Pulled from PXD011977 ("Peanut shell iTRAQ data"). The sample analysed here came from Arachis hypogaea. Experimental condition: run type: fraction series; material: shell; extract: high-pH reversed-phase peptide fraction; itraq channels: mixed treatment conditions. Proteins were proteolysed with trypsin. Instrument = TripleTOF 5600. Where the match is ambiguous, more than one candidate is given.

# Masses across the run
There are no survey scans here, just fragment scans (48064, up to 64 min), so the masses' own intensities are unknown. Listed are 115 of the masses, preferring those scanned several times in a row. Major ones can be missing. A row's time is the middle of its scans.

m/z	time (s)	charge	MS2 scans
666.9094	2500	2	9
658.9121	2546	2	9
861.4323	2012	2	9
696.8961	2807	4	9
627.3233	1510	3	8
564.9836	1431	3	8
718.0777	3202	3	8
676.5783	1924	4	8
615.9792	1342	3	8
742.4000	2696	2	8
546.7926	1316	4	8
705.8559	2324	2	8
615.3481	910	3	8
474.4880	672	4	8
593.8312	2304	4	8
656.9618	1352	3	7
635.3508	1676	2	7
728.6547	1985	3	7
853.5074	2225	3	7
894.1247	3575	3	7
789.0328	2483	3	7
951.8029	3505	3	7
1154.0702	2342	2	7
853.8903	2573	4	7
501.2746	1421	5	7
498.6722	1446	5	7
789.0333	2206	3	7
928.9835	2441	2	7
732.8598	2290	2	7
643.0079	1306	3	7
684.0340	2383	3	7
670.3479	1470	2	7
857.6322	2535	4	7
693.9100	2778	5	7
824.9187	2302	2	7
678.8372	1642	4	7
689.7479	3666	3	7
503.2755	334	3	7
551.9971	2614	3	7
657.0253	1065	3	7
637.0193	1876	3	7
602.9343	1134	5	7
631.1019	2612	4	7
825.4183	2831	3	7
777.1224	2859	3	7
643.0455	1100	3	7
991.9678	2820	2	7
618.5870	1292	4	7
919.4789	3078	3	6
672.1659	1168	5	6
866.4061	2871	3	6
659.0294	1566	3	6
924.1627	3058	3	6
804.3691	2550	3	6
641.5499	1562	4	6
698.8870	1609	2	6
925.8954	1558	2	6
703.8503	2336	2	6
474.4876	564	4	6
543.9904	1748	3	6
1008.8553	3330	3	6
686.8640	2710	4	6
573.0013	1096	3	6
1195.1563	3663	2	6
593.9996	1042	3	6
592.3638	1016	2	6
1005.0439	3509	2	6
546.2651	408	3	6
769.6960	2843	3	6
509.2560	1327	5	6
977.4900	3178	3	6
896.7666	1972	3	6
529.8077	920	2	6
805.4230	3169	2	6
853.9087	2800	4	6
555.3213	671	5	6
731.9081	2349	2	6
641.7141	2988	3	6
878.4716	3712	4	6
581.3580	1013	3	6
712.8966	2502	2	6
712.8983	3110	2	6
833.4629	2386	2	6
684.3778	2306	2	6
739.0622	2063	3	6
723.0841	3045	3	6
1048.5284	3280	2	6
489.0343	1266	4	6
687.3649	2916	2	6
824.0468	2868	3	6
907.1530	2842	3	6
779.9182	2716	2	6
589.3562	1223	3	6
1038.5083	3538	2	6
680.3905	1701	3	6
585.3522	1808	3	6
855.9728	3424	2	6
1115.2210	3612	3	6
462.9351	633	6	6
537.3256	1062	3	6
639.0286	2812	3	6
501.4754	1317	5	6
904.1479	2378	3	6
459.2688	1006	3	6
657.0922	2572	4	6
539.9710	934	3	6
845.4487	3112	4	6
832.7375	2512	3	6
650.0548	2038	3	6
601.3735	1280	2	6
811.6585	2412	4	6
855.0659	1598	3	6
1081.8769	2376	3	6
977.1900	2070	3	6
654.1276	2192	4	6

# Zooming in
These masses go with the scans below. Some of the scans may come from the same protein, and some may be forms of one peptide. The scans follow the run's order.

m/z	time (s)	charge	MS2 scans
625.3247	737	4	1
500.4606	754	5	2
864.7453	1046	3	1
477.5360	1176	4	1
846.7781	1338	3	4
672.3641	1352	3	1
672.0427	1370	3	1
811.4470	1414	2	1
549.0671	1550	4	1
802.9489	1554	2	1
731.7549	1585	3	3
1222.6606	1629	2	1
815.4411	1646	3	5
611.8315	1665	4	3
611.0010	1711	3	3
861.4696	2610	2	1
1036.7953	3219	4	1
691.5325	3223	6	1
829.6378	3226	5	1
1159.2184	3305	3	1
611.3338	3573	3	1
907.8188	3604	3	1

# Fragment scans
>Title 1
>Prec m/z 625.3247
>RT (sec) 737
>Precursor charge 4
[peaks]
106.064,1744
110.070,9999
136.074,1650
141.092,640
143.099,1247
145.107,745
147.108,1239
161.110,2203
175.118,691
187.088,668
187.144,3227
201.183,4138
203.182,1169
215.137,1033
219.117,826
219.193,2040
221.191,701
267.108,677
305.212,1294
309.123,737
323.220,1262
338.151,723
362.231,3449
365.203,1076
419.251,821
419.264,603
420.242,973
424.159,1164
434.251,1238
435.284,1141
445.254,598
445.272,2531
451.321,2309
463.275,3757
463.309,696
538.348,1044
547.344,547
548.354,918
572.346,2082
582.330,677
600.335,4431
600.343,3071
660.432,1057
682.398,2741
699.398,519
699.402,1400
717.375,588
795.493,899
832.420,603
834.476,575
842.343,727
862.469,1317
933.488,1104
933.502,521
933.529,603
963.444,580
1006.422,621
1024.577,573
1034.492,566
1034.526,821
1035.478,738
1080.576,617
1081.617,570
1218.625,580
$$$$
Potential peptides: {"[+304.2054]-GTHVYAFAEHGNDLGSSK[+304.2054]": "near certain"}
From: Uncharacterized protein (Ahy_B08g094224, A0A444Y8H9)
Annotation: y1 (451.321), y2 (538.348), y4 (682.398), y5 (795.493), y7 (1024.577), y9 (1218.625), b1 (362.231), b2 (463.275), b3 (600.343), b4 (699.402), b5 (862.469), b6 (933.502), b7 (1080.576), b2-H2O (445.272), b3-H2O (582.330), a2 (435.284), a3 (572.346), a5 (834.476), int. EH (267.108), int. HGND (424.159), imm(H) (110.070), imm(Y) (136.074), cleaved tag (305.212)

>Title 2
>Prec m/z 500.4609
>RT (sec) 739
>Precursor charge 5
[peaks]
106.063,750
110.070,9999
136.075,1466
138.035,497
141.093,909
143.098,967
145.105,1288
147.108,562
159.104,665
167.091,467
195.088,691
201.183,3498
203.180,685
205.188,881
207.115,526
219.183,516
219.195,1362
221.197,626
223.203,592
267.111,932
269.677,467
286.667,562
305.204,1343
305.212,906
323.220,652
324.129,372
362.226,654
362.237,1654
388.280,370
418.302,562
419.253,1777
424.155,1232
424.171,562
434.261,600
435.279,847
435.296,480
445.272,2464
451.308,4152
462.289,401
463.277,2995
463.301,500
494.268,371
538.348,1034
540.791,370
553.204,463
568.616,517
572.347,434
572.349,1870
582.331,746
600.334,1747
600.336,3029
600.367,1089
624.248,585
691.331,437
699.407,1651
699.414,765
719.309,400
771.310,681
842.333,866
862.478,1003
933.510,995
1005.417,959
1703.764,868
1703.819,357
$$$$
The same neutral mass as scan 1, at another charge and at about the same time. The peaks in common include scan 1's b1, b2, b3, b4, b5, b6 and y2.
Potential peptides: {"[+304.2054]-GTHVYAFAEHGNDLGSSK[+304.2054]": "near certain"}
From: Uncharacterized protein (Ahy_B08g094224, A0A444Y8H9)
Annotation: y2 (538.348), y2(2+) (269.677), b1 (362.237), b2 (463.277), b3 (600.336), b4 (699.407), b5 (862.478), b6 (933.510), b7(2+) (540.791), b13 (1703.819), b13(3+) (568.616), b2-H2O (445.272), b3-H2O (582.331), a2 (435.279), a3 (572.347), int. HG-CO (167.091), int. HG (195.088), int. EH (267.111), int. EHG (324.129), int. HGND (424.155), imm(H) (110.070), imm(Y) (136.075), cleaved tag (305.212)

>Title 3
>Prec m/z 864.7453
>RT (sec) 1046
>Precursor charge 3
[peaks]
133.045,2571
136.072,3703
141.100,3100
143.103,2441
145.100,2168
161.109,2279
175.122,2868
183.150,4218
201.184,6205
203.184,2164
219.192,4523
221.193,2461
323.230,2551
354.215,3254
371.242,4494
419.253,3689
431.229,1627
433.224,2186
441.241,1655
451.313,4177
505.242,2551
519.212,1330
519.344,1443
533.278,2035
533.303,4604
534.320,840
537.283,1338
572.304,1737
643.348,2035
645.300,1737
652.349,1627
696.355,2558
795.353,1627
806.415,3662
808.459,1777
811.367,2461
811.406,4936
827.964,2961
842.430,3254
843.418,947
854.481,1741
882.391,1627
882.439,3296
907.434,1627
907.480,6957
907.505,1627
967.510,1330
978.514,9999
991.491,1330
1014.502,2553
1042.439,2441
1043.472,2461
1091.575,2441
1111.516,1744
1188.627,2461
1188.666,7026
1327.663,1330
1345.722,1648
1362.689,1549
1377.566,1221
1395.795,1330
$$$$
Potential peptides: {"[+304.2054]-NNYDAC[+57.0215]STSSPIATYNASPVR": "near certain"}
From: Phytocyanin domain-containing protein (Ahy_A01g001230, A0A445EMQ0)
Annotation: y1 (175.122), y3 (371.242), y6 (643.348), y7 (806.415), y8 (907.480), y9 (978.514), y10 (1091.575), y11 (1188.627), y13 (1362.689), b1 (419.253), b2 (533.303), b3 (696.355), b5 (882.439), b6 (1042.439), y3-NH3 (354.215), y4-NH3 (441.241), y10-H2O(2+) (537.283)

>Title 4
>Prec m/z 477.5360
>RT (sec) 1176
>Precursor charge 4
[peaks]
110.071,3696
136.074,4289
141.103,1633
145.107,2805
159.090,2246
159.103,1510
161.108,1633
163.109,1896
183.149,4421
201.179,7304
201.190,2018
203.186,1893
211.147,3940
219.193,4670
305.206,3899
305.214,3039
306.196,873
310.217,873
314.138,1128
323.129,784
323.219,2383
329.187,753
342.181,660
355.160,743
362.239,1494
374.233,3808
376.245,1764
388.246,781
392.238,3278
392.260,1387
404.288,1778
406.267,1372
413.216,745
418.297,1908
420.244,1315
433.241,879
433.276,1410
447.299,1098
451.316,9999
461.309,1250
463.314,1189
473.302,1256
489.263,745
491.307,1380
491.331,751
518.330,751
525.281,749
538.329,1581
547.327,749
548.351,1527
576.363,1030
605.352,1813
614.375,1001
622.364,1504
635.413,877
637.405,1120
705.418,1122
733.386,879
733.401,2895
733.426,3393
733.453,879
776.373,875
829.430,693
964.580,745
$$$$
Potential peptides: {"[+304.2054]-SVGGQPIVIDSVK[+304.2054]": "near certain"}
From: glutamate-1-semialdehyde 2,1-aminomutase (Ahy_A03g016588, A0A445E3R9)
Annotation: y1 (451.316), y3 (637.405), y5(2+) (433.276), y6 (964.580), b1 (392.238), b2 (491.307), b4 (605.352), b5 (733.426), b2-H2O (473.302), a2 (463.314), a5 (705.418)

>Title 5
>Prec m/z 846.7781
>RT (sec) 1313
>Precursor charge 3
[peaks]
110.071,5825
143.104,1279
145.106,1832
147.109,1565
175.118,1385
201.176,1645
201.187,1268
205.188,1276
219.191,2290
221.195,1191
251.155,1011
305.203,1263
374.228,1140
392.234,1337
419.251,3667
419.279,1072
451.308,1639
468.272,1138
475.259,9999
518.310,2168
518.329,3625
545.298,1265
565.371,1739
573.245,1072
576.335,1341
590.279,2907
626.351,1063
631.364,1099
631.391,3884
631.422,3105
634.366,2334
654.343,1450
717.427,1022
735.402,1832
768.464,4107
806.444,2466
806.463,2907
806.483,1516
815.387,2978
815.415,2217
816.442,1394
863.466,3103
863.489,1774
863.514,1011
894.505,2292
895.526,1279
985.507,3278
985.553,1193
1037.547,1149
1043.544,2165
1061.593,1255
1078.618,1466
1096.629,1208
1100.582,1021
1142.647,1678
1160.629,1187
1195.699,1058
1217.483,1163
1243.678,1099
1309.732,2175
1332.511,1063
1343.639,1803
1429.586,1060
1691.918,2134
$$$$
Potential peptides: no peptide assigned

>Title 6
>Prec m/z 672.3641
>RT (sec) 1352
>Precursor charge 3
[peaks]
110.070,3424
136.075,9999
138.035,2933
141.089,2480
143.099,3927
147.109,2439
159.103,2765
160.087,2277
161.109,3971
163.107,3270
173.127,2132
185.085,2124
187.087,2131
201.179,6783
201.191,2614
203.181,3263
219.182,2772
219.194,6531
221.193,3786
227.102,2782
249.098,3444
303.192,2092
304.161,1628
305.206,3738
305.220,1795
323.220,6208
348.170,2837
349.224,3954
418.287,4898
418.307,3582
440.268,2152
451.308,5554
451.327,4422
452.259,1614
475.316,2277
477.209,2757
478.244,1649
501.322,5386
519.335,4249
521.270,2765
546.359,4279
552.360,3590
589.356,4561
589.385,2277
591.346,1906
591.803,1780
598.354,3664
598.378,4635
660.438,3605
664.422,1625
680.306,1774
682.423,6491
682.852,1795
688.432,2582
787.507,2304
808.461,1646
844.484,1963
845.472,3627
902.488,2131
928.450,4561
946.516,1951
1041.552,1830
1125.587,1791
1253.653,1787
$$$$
Potential peptides: none found

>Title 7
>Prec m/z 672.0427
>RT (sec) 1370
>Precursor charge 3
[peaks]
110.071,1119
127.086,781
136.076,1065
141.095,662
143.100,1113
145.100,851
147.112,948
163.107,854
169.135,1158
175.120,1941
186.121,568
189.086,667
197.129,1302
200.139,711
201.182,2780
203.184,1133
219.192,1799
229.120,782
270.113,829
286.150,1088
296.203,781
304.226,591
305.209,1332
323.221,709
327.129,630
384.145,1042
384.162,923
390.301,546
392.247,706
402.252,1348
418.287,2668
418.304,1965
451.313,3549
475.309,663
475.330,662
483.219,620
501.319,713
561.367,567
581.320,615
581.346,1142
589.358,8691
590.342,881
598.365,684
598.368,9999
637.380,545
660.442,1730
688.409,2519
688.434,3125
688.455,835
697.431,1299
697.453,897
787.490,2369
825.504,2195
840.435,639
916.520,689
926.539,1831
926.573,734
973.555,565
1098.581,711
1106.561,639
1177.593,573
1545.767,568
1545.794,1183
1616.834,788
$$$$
Potential peptides: {"[+304.2054]-LGNVVEGN[+0.9840]TQVPVVQR": "near certain"}
From: Uncharacterized protein (Ahy_B08g094224, A0A444Y8H9)
Annotation: y1 (175.120), y3 (402.252), y4 (501.319), y5 (598.368), y6 (697.431), y7 (825.504), y8 (926.539), y10 (1098.581), b1 (418.304), b2 (475.309), b3 (589.358), b4 (688.434), b5 (787.490), b7 (973.555), y2-NH3 (286.150), y5-NH3 (581.346), a1 (390.301), a3 (561.367), int. VP-CO (169.135), int. VP (197.129), int. VE (229.120)

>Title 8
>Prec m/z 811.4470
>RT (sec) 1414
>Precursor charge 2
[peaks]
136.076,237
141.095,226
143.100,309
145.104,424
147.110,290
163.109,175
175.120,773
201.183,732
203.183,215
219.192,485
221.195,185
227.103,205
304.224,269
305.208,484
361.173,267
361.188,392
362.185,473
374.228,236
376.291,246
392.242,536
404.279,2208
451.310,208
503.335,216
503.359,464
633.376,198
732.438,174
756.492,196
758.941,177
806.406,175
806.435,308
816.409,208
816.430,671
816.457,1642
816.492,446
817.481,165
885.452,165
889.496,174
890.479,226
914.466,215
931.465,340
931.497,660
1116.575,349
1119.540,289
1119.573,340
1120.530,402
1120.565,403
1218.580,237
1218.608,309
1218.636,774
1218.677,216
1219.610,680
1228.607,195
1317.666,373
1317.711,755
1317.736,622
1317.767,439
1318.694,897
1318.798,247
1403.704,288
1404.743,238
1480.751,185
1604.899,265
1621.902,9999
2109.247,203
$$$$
Potential peptides: {"[+304.2054]-VVGMN[+0.9840]GTLQIER": "likely"}
From: Gfo/Idh/MocA-like oxidoreductase N-terminal domain-containing protein (Ahy_B03g066648, A0A445A4K3), if the peptide is right
Annotation: y1 (175.120), y7 (816.457), y8 (931.497), y10 (1119.540), y11 (1218.608), b1 (404.279), b5 (806.435), y8-NH3 (914.466), a1 (376.291)

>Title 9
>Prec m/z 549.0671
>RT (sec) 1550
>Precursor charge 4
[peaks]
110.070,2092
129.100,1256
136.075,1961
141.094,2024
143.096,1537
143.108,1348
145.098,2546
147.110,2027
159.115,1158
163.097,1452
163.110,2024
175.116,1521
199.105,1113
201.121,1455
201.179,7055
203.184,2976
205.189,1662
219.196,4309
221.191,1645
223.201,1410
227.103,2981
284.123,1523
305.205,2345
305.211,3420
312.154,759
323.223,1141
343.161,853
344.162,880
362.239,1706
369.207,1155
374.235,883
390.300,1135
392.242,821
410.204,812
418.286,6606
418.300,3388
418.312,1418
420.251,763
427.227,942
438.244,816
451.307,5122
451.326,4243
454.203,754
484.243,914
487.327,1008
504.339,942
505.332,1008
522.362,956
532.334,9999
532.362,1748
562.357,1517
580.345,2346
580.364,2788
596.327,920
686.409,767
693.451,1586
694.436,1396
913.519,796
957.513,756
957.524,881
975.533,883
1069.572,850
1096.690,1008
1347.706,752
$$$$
Potential peptides: {"[+304.2054]-INPTTSGPEISVLEK[+304.2054]": "very likely"}
From: H(+)-transporting two-sector ATPase (Ahy_A08g038872, A0A445BUJ9)
Annotation: y1 (451.326), y2 (580.364), y3 (693.451), b1 (418.300), b2 (532.334), b7 (975.533), y2-H2O (562.357), b7-H2O (957.524), a1 (390.300), a2 (504.339), int. TSGP (343.161)

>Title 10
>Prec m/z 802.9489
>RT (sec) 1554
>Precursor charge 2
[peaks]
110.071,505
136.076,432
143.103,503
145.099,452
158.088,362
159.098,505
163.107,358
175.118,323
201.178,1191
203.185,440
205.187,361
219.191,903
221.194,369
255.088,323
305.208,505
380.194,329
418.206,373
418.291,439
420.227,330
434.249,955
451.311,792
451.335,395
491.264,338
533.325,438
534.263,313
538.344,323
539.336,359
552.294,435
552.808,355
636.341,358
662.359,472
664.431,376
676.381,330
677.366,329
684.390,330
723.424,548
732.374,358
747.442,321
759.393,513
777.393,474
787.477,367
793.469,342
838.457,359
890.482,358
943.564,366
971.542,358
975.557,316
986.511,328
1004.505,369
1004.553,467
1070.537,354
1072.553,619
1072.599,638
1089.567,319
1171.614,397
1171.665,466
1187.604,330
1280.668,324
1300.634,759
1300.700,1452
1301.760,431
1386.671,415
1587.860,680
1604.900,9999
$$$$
Potential peptides: {"[+304.2054]-EVTLNNLVEGGR": "very likely"}
From: UDP-glycosyltransferase (Ahy_B04g073175, A0A444ZPU0)
Annotation: y1 (175.118), y4 (418.206), y9 (971.542), y10 (1072.553), y11 (1171.665), b1 (434.249), b2 (533.325), b4 (747.442), b6 (975.557), prec (1604.900)

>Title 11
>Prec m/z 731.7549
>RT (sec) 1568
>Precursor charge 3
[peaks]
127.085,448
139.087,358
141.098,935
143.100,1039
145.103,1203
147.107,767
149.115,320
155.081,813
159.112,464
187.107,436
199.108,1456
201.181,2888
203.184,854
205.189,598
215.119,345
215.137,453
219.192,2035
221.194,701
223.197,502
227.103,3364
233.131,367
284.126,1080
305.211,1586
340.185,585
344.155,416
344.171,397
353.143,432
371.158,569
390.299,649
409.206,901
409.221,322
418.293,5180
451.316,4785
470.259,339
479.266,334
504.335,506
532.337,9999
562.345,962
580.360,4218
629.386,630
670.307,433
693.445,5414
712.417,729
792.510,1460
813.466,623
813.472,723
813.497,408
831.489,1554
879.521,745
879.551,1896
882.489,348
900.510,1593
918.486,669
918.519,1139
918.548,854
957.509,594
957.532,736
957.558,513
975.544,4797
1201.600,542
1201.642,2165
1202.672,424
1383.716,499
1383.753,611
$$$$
The same neutral mass as scan 9, in a different charge state and at about the same time. Shared peaks include scan 9's b1, b2, b7, y1, y2 and y3.
Potential peptides: {"[+304.2054]-INPTTSGPEISVLEK[+304.2054]": "near certain"}
From: H(+)-transporting two-sector ATPase (Ahy_A08g038872, A0A445BUJ9)
Annotation: y1 (451.316), y2 (580.360), y3 (693.445), y4 (792.510), y5 (879.551), b1 (418.293), b2 (532.337), b3 (629.386), b5 (831.489), b6 (918.519), b7 (975.544), b9 (1201.642), y2-H2O (562.345), b4-H2O (712.417), b5-H2O (813.472), b6-H2O (900.510), b7-H2O (957.532), b11-H2O (1383.753), a1 (390.299), a2 (504.335), int. GP-CO (127.085), int. GP (155.081), int. SV-CO (159.112), int. SV (187.107), int. PT (199.108), int. PE (227.103), int. GPE (284.126), int. PEI (340.185), int. SGPE (371.158), cleaved tag (305.211)

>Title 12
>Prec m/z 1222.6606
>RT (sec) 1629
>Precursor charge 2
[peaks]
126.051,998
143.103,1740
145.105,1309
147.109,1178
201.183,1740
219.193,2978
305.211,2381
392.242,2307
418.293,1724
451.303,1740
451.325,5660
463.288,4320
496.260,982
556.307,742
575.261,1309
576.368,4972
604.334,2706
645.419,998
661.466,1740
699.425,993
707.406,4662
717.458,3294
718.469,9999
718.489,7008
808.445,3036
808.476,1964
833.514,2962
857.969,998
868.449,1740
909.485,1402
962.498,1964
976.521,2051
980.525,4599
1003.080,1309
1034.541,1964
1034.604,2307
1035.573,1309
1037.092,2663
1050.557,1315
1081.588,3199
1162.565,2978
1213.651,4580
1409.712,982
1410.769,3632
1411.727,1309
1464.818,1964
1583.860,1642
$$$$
Potential peptides: {"[+304.2054]-SAIMTTATTLDNSN[+0.9840]GPIK[+304.2054]": "very likely"}
From: Subtilisin-like protease (Ahy_B04g073487, A0A444ZQI7)
Annotation: y1 (451.325), y3 (661.466), y4 (718.469), y5 (833.514), b1 (392.242), b2 (463.288), b3 (576.368), b4 (707.406), b5 (808.445), b6 (909.485), b7 (980.525), b8 (1081.588), b11 (1410.769), prec-H2O(2+) (1213.651), cleaved tag (305.211)

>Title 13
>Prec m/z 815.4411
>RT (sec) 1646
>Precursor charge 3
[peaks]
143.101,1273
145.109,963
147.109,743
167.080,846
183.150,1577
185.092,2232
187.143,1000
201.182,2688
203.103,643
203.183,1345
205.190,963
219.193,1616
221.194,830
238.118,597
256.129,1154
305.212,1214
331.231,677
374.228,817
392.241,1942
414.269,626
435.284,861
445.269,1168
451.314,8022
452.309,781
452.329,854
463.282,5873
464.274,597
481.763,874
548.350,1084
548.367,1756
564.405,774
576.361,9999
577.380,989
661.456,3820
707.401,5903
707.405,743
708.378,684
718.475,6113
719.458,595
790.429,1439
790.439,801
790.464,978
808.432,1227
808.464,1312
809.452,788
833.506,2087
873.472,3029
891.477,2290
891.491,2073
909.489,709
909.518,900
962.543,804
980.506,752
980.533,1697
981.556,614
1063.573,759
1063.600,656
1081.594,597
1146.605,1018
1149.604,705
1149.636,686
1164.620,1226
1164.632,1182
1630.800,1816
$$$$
The same neutral mass as scan 12, in a different charge state and at about the same time. Shared peaks include that scan's b5, b6, b7, b8, y1, y3, y4 and y5.
Potential peptides: {"[+304.2054]-SAIMTTATTLDNSN[+0.9840]GPIK[+304.2054]": "near certain"}
From: Subtilisin-like protease (Ahy_B04g073487, A0A444ZQI7)
Annotation: y1 (451.314), y2 (564.405), y3 (661.456), y3(2+) (331.231), y4 (718.475), y5 (833.506), y8 (1149.604), b1 (392.241), b2 (463.282), b3 (576.361), b4 (707.405), b5 (808.464), b6 (909.489), b7 (980.533), b8 (1081.594), b2-H2O (445.269), b5-H2O (790.439), b6-H2O (891.491), b7-H2O (962.543), b8-H2O (1063.573), b9-H2O (1164.620), a2 (435.284), a3 (548.367), prec-H2O(3+) (809.452), int. TT-H2O (185.092), int. TT (203.103), cleaved tag (305.212)

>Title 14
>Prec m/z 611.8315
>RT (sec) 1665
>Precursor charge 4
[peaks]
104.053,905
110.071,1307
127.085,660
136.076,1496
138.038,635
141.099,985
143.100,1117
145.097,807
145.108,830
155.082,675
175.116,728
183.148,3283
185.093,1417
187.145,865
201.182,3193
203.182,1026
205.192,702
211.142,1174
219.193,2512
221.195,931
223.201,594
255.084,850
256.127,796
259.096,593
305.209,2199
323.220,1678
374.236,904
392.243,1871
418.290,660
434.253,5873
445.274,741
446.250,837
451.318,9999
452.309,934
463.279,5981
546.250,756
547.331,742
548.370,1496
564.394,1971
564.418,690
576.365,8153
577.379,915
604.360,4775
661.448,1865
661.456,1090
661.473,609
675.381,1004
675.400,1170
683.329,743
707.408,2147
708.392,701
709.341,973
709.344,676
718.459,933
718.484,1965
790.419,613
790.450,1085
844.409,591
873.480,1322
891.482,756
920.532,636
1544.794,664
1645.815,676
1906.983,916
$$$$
Same neutral mass as scan 13, at another charge and at about the same time. Recurring here: that scan's b1, b2, b3, b4, y1, y2, y3 and y4.
Potential peptides: {"[+304.2054]-SAIMTTATTLDNSN[+0.9840]GPIK[+304.2054]": "very likely"}
From: Subtilisin-like protease (Ahy_B04g073487, A0A444ZQI7)
Annotation: y1 (451.318), y2 (564.394), y3 (661.456), y4 (718.484), y6 (920.532), b1 (392.243), b2 (463.279), b3 (576.365), b4 (707.408), b2-H2O (445.274), b5-H2O (790.450), b6-H2O (891.482), a3 (548.370), imm(M) (104.053)

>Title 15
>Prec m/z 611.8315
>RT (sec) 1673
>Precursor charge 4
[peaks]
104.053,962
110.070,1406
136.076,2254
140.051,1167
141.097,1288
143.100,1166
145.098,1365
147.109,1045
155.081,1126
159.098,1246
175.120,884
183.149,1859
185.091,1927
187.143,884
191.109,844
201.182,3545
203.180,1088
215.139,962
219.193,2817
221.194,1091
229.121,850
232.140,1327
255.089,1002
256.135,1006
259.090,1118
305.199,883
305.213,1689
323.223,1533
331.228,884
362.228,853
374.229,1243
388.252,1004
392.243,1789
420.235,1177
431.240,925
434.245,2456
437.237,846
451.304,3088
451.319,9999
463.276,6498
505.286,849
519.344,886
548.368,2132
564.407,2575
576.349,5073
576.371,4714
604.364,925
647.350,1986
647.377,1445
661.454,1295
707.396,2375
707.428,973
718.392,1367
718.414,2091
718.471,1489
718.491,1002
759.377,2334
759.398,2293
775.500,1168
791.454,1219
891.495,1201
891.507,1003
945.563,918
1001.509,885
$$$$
Same precursor as scan 14 and at about the same time. Shared peaks include that scan's b1, b2, b3, b4, y1, y2, y3 and y4.
Potential peptides: {"[+304.2054]-SAIMTTATTLDNSN[+0.9840]GPIK[+304.2054]": "likely", "[+304.2054]-SAIMTTATTLDN[+0.9840]SNGPIK[+304.2054]": "long shot"}
From: Subtilisin-like protease (Ahy_B04g073487, A0A444ZQI7)
Annotation (top candidate): y1 (451.319), y2 (564.407), y3 (661.454), y3(2+) (331.228), y4 (718.471), b1 (392.243), b2 (463.276), b3 (576.371), b4 (707.396), y12-H2O(2+) (759.398), b6-H2O (891.495), a3 (548.368), imm(M) (104.053), cleaved tag (305.213)

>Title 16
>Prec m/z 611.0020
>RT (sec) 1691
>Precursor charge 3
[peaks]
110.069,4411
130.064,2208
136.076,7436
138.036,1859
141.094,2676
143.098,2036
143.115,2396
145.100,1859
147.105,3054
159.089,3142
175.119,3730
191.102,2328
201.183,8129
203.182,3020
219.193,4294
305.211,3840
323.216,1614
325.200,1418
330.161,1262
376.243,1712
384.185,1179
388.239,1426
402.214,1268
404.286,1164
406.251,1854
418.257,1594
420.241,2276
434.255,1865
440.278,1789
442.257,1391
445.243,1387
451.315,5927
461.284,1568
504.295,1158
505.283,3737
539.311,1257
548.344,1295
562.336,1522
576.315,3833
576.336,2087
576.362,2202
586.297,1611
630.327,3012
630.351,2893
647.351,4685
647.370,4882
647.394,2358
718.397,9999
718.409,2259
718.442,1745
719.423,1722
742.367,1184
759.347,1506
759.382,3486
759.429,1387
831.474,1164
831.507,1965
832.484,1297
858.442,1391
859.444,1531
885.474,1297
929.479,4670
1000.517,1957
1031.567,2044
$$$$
Potential peptides: {"[+304.2054]-EAAAALAAVEAQQQR": "near certain"}
From: SH3 domain-containing protein (Ahy_B03g068044, A0A445A8K2)
Annotation: y1 (175.119), y5 (630.327), y6 (759.382), y7 (858.442), y8 (929.479), y9 (1000.517), b1 (434.255), b2 (505.283), b3 (576.336), b4 (647.370), b5 (718.409), b6 (831.474), a3 (548.344), cleaved tag (305.211), y7 iso1 (859.444)

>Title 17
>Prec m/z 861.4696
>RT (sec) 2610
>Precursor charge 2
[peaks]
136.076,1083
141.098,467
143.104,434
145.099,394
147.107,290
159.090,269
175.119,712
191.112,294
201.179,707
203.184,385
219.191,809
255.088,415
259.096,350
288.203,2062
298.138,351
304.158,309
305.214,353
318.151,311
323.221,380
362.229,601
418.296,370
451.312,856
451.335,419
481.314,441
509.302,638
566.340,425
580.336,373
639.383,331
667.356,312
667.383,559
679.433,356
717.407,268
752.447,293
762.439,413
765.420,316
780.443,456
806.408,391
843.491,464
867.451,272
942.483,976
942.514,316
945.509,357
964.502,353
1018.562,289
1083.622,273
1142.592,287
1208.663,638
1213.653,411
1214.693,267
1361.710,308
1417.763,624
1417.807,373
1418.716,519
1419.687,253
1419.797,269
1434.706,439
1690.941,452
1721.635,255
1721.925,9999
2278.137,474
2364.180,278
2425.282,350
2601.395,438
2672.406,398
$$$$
Potential peptides: {"[+304.2054]-GFASIPEAIEDIR": "near certain"}
From: GTP cyclohydrolase II (Ahy_B04g068952, A0A444ZB79) (or a close relative)
Annotation: y1 (175.119), y2 (288.203), y8 (942.483), y10 (1142.592), y11 (1213.653), b1 (362.229), b2 (509.302), b3 (580.336), b4 (667.383), b5 (780.443), b5-H2O (762.439), a2 (481.314), prec (1721.925), int. PEA (298.138)

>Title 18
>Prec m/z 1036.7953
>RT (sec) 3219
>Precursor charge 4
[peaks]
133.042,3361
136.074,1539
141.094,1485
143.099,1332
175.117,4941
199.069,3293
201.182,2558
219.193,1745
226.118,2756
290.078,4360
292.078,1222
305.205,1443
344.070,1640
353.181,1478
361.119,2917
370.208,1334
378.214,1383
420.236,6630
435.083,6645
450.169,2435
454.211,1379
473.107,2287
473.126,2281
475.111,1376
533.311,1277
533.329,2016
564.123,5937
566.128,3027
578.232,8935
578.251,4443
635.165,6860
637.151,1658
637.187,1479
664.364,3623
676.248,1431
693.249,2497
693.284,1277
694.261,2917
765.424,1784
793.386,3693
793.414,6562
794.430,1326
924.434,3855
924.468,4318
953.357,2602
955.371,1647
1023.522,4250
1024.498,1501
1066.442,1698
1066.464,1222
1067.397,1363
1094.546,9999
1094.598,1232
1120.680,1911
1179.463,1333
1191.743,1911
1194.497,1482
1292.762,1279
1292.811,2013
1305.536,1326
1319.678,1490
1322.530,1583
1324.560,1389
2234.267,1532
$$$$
Potential peptides: {"[+304.2054]-DIMEMVAPAGPMYQAGTLSGNPLAMTAGIETLK[+304.2054]R via the M+1 peak": "very likely"}
From: glutamate-1-semialdehyde 2,1-aminomutase (Ahy_A03g016588, A0A445E3R9)
Annotation: y1 (175.117), y7 (1120.680), y8 (1191.743), y9 (1292.762), y19 (2234.267), b1 (420.236), b2 (533.329), b3 (664.364), b4 (793.414), b5 (924.434), b6 (1023.522), b7 (1094.546), b10 (1319.678), int. PAG (226.118), int. PAGPM (454.211), imm(Y) (136.074)

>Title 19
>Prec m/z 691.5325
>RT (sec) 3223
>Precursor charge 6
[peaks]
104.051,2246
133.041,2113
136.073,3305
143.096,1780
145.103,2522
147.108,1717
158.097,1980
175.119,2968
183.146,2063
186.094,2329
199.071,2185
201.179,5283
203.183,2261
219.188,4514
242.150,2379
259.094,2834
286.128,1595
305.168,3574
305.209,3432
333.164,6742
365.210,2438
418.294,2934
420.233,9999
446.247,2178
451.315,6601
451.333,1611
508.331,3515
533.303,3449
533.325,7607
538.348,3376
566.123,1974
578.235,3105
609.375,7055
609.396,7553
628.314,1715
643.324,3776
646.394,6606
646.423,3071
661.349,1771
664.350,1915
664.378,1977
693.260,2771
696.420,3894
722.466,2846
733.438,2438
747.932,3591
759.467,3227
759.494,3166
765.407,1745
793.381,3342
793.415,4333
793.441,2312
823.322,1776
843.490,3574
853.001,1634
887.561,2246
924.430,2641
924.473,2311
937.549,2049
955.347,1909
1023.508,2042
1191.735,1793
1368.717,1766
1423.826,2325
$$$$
Potential peptides: {"[+304.2054]-DIMEMVAPAGPMYQAGTLSGNPLAMTAGIETLK[+304.2054]R via the M+1 peak": "likely"}
From: glutamate-1-semialdehyde 2,1-aminomutase (Ahy_A03g016588, A0A445E3R9), if the peptide is right
Annotation: y1 (175.119), y8 (1191.735), y10 (1423.826), y11(2+) (747.932), y13(2+) (853.001), b1 (420.233), b2 (533.325), b4 (793.415), b5 (924.430), b6 (1023.508), a4 (765.407), int. AGI (242.150), imm(M) (104.051), imm(Y) (136.073)

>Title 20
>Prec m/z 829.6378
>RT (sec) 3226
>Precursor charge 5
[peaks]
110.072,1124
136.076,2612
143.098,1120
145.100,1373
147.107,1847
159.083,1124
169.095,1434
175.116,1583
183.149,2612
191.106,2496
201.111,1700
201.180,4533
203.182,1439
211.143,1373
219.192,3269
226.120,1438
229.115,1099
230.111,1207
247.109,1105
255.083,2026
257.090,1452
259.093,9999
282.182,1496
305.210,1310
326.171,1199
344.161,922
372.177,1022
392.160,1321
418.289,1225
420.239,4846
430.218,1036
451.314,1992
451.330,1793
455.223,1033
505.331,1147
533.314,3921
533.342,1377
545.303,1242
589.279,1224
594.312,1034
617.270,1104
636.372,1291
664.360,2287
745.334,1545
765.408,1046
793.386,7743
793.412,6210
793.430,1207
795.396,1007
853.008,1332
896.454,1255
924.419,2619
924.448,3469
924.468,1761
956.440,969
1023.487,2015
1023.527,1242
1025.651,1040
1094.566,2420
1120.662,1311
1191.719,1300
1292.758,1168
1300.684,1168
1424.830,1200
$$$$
Potential peptides: {"[+304.2054]-DIMEMVAPAGPMYQAGTLSGNPLAMTAGIETLK[+304.2054]R via the M+1 peak": "very likely"}
From: glutamate-1-semialdehyde 2,1-aminomutase (Ahy_A03g016588, A0A445E3R9)
Annotation: y1 (175.116), y8 (1191.719), y9 (1292.758), y13(2+) (853.008), b1 (420.239), b2 (533.314), b3 (664.360), b4 (793.412), b5 (924.448), b6 (1023.527), b7 (1094.566), a2 (505.331), a3 (636.372), a4 (765.408), a5 (896.454), int. PAG (226.120), int. PLA (282.182), int. PMY (392.160), int. PAGPMY (617.270), imm(Y) (136.076), cleaved tag (305.210)

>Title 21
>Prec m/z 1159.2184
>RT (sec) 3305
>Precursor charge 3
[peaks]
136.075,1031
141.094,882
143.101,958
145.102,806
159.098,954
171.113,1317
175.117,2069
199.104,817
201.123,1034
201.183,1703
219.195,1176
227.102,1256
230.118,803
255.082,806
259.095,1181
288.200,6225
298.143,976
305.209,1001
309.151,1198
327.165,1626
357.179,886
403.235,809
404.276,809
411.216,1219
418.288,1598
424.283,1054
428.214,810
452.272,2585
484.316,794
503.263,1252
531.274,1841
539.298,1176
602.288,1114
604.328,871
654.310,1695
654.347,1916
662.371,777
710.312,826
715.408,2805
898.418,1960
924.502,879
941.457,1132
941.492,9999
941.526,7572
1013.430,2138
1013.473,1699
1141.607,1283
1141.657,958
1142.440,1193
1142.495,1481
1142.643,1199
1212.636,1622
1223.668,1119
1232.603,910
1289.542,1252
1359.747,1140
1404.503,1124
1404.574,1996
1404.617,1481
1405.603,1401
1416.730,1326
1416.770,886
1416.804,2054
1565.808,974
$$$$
Potential peptides: {"[+304.2054]-FSDEDDEFDLDTPTQGFASIPEAIQDIR": "near certain"}
From: GTP cyclohydrolase II (Ahy_B04g068952, A0A444ZB79)
Annotation: y1 (175.117), y2 (288.200), y3 (403.235), y6 (715.408), y8 (941.492), y10 (1141.607), y11 (1212.636), y12 (1359.747), y13 (1416.730), b3 (654.347), b5 (898.418), b6 (1013.430), b7 (1142.495), b8 (1289.542), b9 (1404.574), a1 (424.283), int. PTQ (327.165), int. TPTQ (428.214), int. PTQGFA (602.288), int. PEAIQD (654.310), cleaved tag (305.209)

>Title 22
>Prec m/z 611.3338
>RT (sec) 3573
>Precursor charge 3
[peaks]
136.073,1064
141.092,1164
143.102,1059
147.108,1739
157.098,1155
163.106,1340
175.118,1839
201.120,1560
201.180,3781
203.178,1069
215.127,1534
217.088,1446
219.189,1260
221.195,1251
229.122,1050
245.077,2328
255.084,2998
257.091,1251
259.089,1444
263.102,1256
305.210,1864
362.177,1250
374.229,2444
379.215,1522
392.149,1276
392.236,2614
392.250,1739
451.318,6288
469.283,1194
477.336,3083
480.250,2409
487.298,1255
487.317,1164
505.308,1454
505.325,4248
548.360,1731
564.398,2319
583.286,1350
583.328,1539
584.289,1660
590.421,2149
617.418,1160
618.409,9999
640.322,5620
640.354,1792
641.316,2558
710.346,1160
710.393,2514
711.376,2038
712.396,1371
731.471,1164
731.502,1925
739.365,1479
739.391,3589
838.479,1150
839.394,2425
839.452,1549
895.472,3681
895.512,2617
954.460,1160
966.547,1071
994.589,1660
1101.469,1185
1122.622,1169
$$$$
Potential peptides: {"[+304.2054]-SLLIFDEVMTGFR": "near certain"}
From: glutamate-1-semialdehyde 2,1-aminomutase (Ahy_A03g016588, A0A445E3R9)
Annotation: y1 (175.118), y3 (379.215), y4 (480.250), y7 (839.394), b1 (392.250), b2 (505.325), b3 (618.409), b4 (731.502), b7 (1122.622), y3-NH3 (362.177), b2-H2O (487.317), a2 (477.336), a3 (590.421), cleaved tag (305.210)

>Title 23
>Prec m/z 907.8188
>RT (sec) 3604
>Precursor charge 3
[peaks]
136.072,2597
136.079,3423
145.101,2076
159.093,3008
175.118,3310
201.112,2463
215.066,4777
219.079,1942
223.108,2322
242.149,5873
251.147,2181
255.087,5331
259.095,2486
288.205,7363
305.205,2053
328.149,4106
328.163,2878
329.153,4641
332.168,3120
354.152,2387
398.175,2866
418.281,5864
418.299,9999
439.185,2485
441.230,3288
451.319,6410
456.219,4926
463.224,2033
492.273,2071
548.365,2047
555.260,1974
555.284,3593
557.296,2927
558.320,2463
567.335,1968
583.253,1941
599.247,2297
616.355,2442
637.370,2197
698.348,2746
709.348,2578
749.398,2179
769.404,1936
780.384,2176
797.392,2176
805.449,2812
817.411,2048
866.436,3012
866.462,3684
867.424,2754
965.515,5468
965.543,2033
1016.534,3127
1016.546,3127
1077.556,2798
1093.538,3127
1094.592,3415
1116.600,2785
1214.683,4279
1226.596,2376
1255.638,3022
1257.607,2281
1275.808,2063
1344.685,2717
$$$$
Potential peptides: no peptide assigned

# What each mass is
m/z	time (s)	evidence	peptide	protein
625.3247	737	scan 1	[+304.2054]-GTHVYAFAEHGNDLGSSK[+304.2054]	Uncharacterized protein (A0A444Y8H9)
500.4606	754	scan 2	[+304.2054]-GTHVYAFAEHGNDLGSSK[+304.2054]	Uncharacterized protein (A0A444Y8H9)
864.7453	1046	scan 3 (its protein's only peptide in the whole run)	[+304.2054]-NNYDAC[+57.0215]STSSPIATYNASPVR	Phytocyanin domain-containing protein (A0A445EMQ0) (rests on one peptide)
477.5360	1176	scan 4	[+304.2054]-SVGGQPIVIDSVK[+304.2054]	glutamate-1-semialdehyde 2,1-aminomutase (A0A445E3R9)
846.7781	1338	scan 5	unlabelled	-
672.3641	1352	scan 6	unlabelled	-
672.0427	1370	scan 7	[+304.2054]-LGNVVEGN[+0.9840]TQVPVVQR	Uncharacterized protein (A0A444Y8H9)
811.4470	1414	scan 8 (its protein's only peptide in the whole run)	[+304.2054]-VVGMN[+0.9840]GTLQIER (uncertain)	Gfo/Idh/MocA-like oxidoreductase N-terminal domain-containing protein (A0A445A4K3), if the peptide is right (rests on one peptide)
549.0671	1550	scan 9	[+304.2054]-INPTTSGPEISVLEK[+304.2054]	H(+)-transporting two-sector ATPase (A0A445BUJ9)
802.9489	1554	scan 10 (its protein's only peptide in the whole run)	[+304.2054]-EVTLNNLVEGGR	UDP-glycosyltransferase (A0A444ZPU0) (rests on one peptide)
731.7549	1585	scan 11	[+304.2054]-INPTTSGPEISVLEK[+304.2054]	H(+)-transporting two-sector ATPase (A0A445BUJ9)
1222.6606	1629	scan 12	[+304.2054]-SAIMTTATTLDNSN[+0.9840]GPIK[+304.2054]	Subtilisin-like protease (A0A444ZQI7)
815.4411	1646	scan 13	[+304.2054]-SAIMTTATTLDNSN[+0.9840]GPIK[+304.2054]	Subtilisin-like protease (A0A444ZQI7)
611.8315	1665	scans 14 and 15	[+304.2054]-SAIMTTATTLDNSN[+0.9840]GPIK[+304.2054]	Subtilisin-like protease (A0A444ZQI7)
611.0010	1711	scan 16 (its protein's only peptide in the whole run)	[+304.2054]-EAAAALAAVEAQQQR	SH3 domain-containing protein (A0A445A8K2) (rests on one peptide)
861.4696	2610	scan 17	[+304.2054]-GFASIPEAIEDIR	GTP cyclohydrolase II (A0A444ZB79) (or a close relative)
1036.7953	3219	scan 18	[+304.2054]-DIMEMVAPAGPMYQAGTLSGNPLAMTAGIETLK[+304.2054]R via the M+1 peak	glutamate-1-semialdehyde 2,1-aminomutase (A0A445E3R9)
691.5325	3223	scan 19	[+304.2054]-DIMEMVAPAGPMYQAGTLSGNPLAMTAGIETLK[+304.2054]R via the M+1 peak (uncertain)	glutamate-1-semialdehyde 2,1-aminomutase (A0A445E3R9), if the peptide is right
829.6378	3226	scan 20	[+304.2054]-DIMEMVAPAGPMYQAGTLSGNPLAMTAGIETLK[+304.2054]R via the M+1 peak	glutamate-1-semialdehyde 2,1-aminomutase (A0A445E3R9)
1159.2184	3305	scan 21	[+304.2054]-FSDEDDEFDLDTPTQGFASIPEAIQDIR	GTP cyclohydrolase II (A0A444ZB79)
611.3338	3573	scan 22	[+304.2054]-SLLIFDEVMTGFR	glutamate-1-semialdehyde 2,1-aminomutase (A0A445E3R9)
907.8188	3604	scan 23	unlabelled	-

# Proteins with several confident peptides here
- Scans 1, 2 and 7: 2 peptides of Uncharacterized protein (Ahy_B08g094224, A0A444Y8H9). These scans cover residues 801-816 and 1174-1191 of its 1308 residues.
- Scans 4, 18, 20 and 22: 3 peptides of glutamate-1-semialdehyde 2,1-aminomutase (Ahy_A03g016588, A0A445E3R9). These scans cover residues 71-83, 275-287 and 324-357 of its 468 residues. Scan 19 may belong here too.
- Scans 17 and 21: 2 peptides of GTP cyclohydrolase II (Ahy_B04g068952, A0A444ZB79). These scans cover residues 85-112 of its 596 residues. 1 of the peptides could also come from a close relative.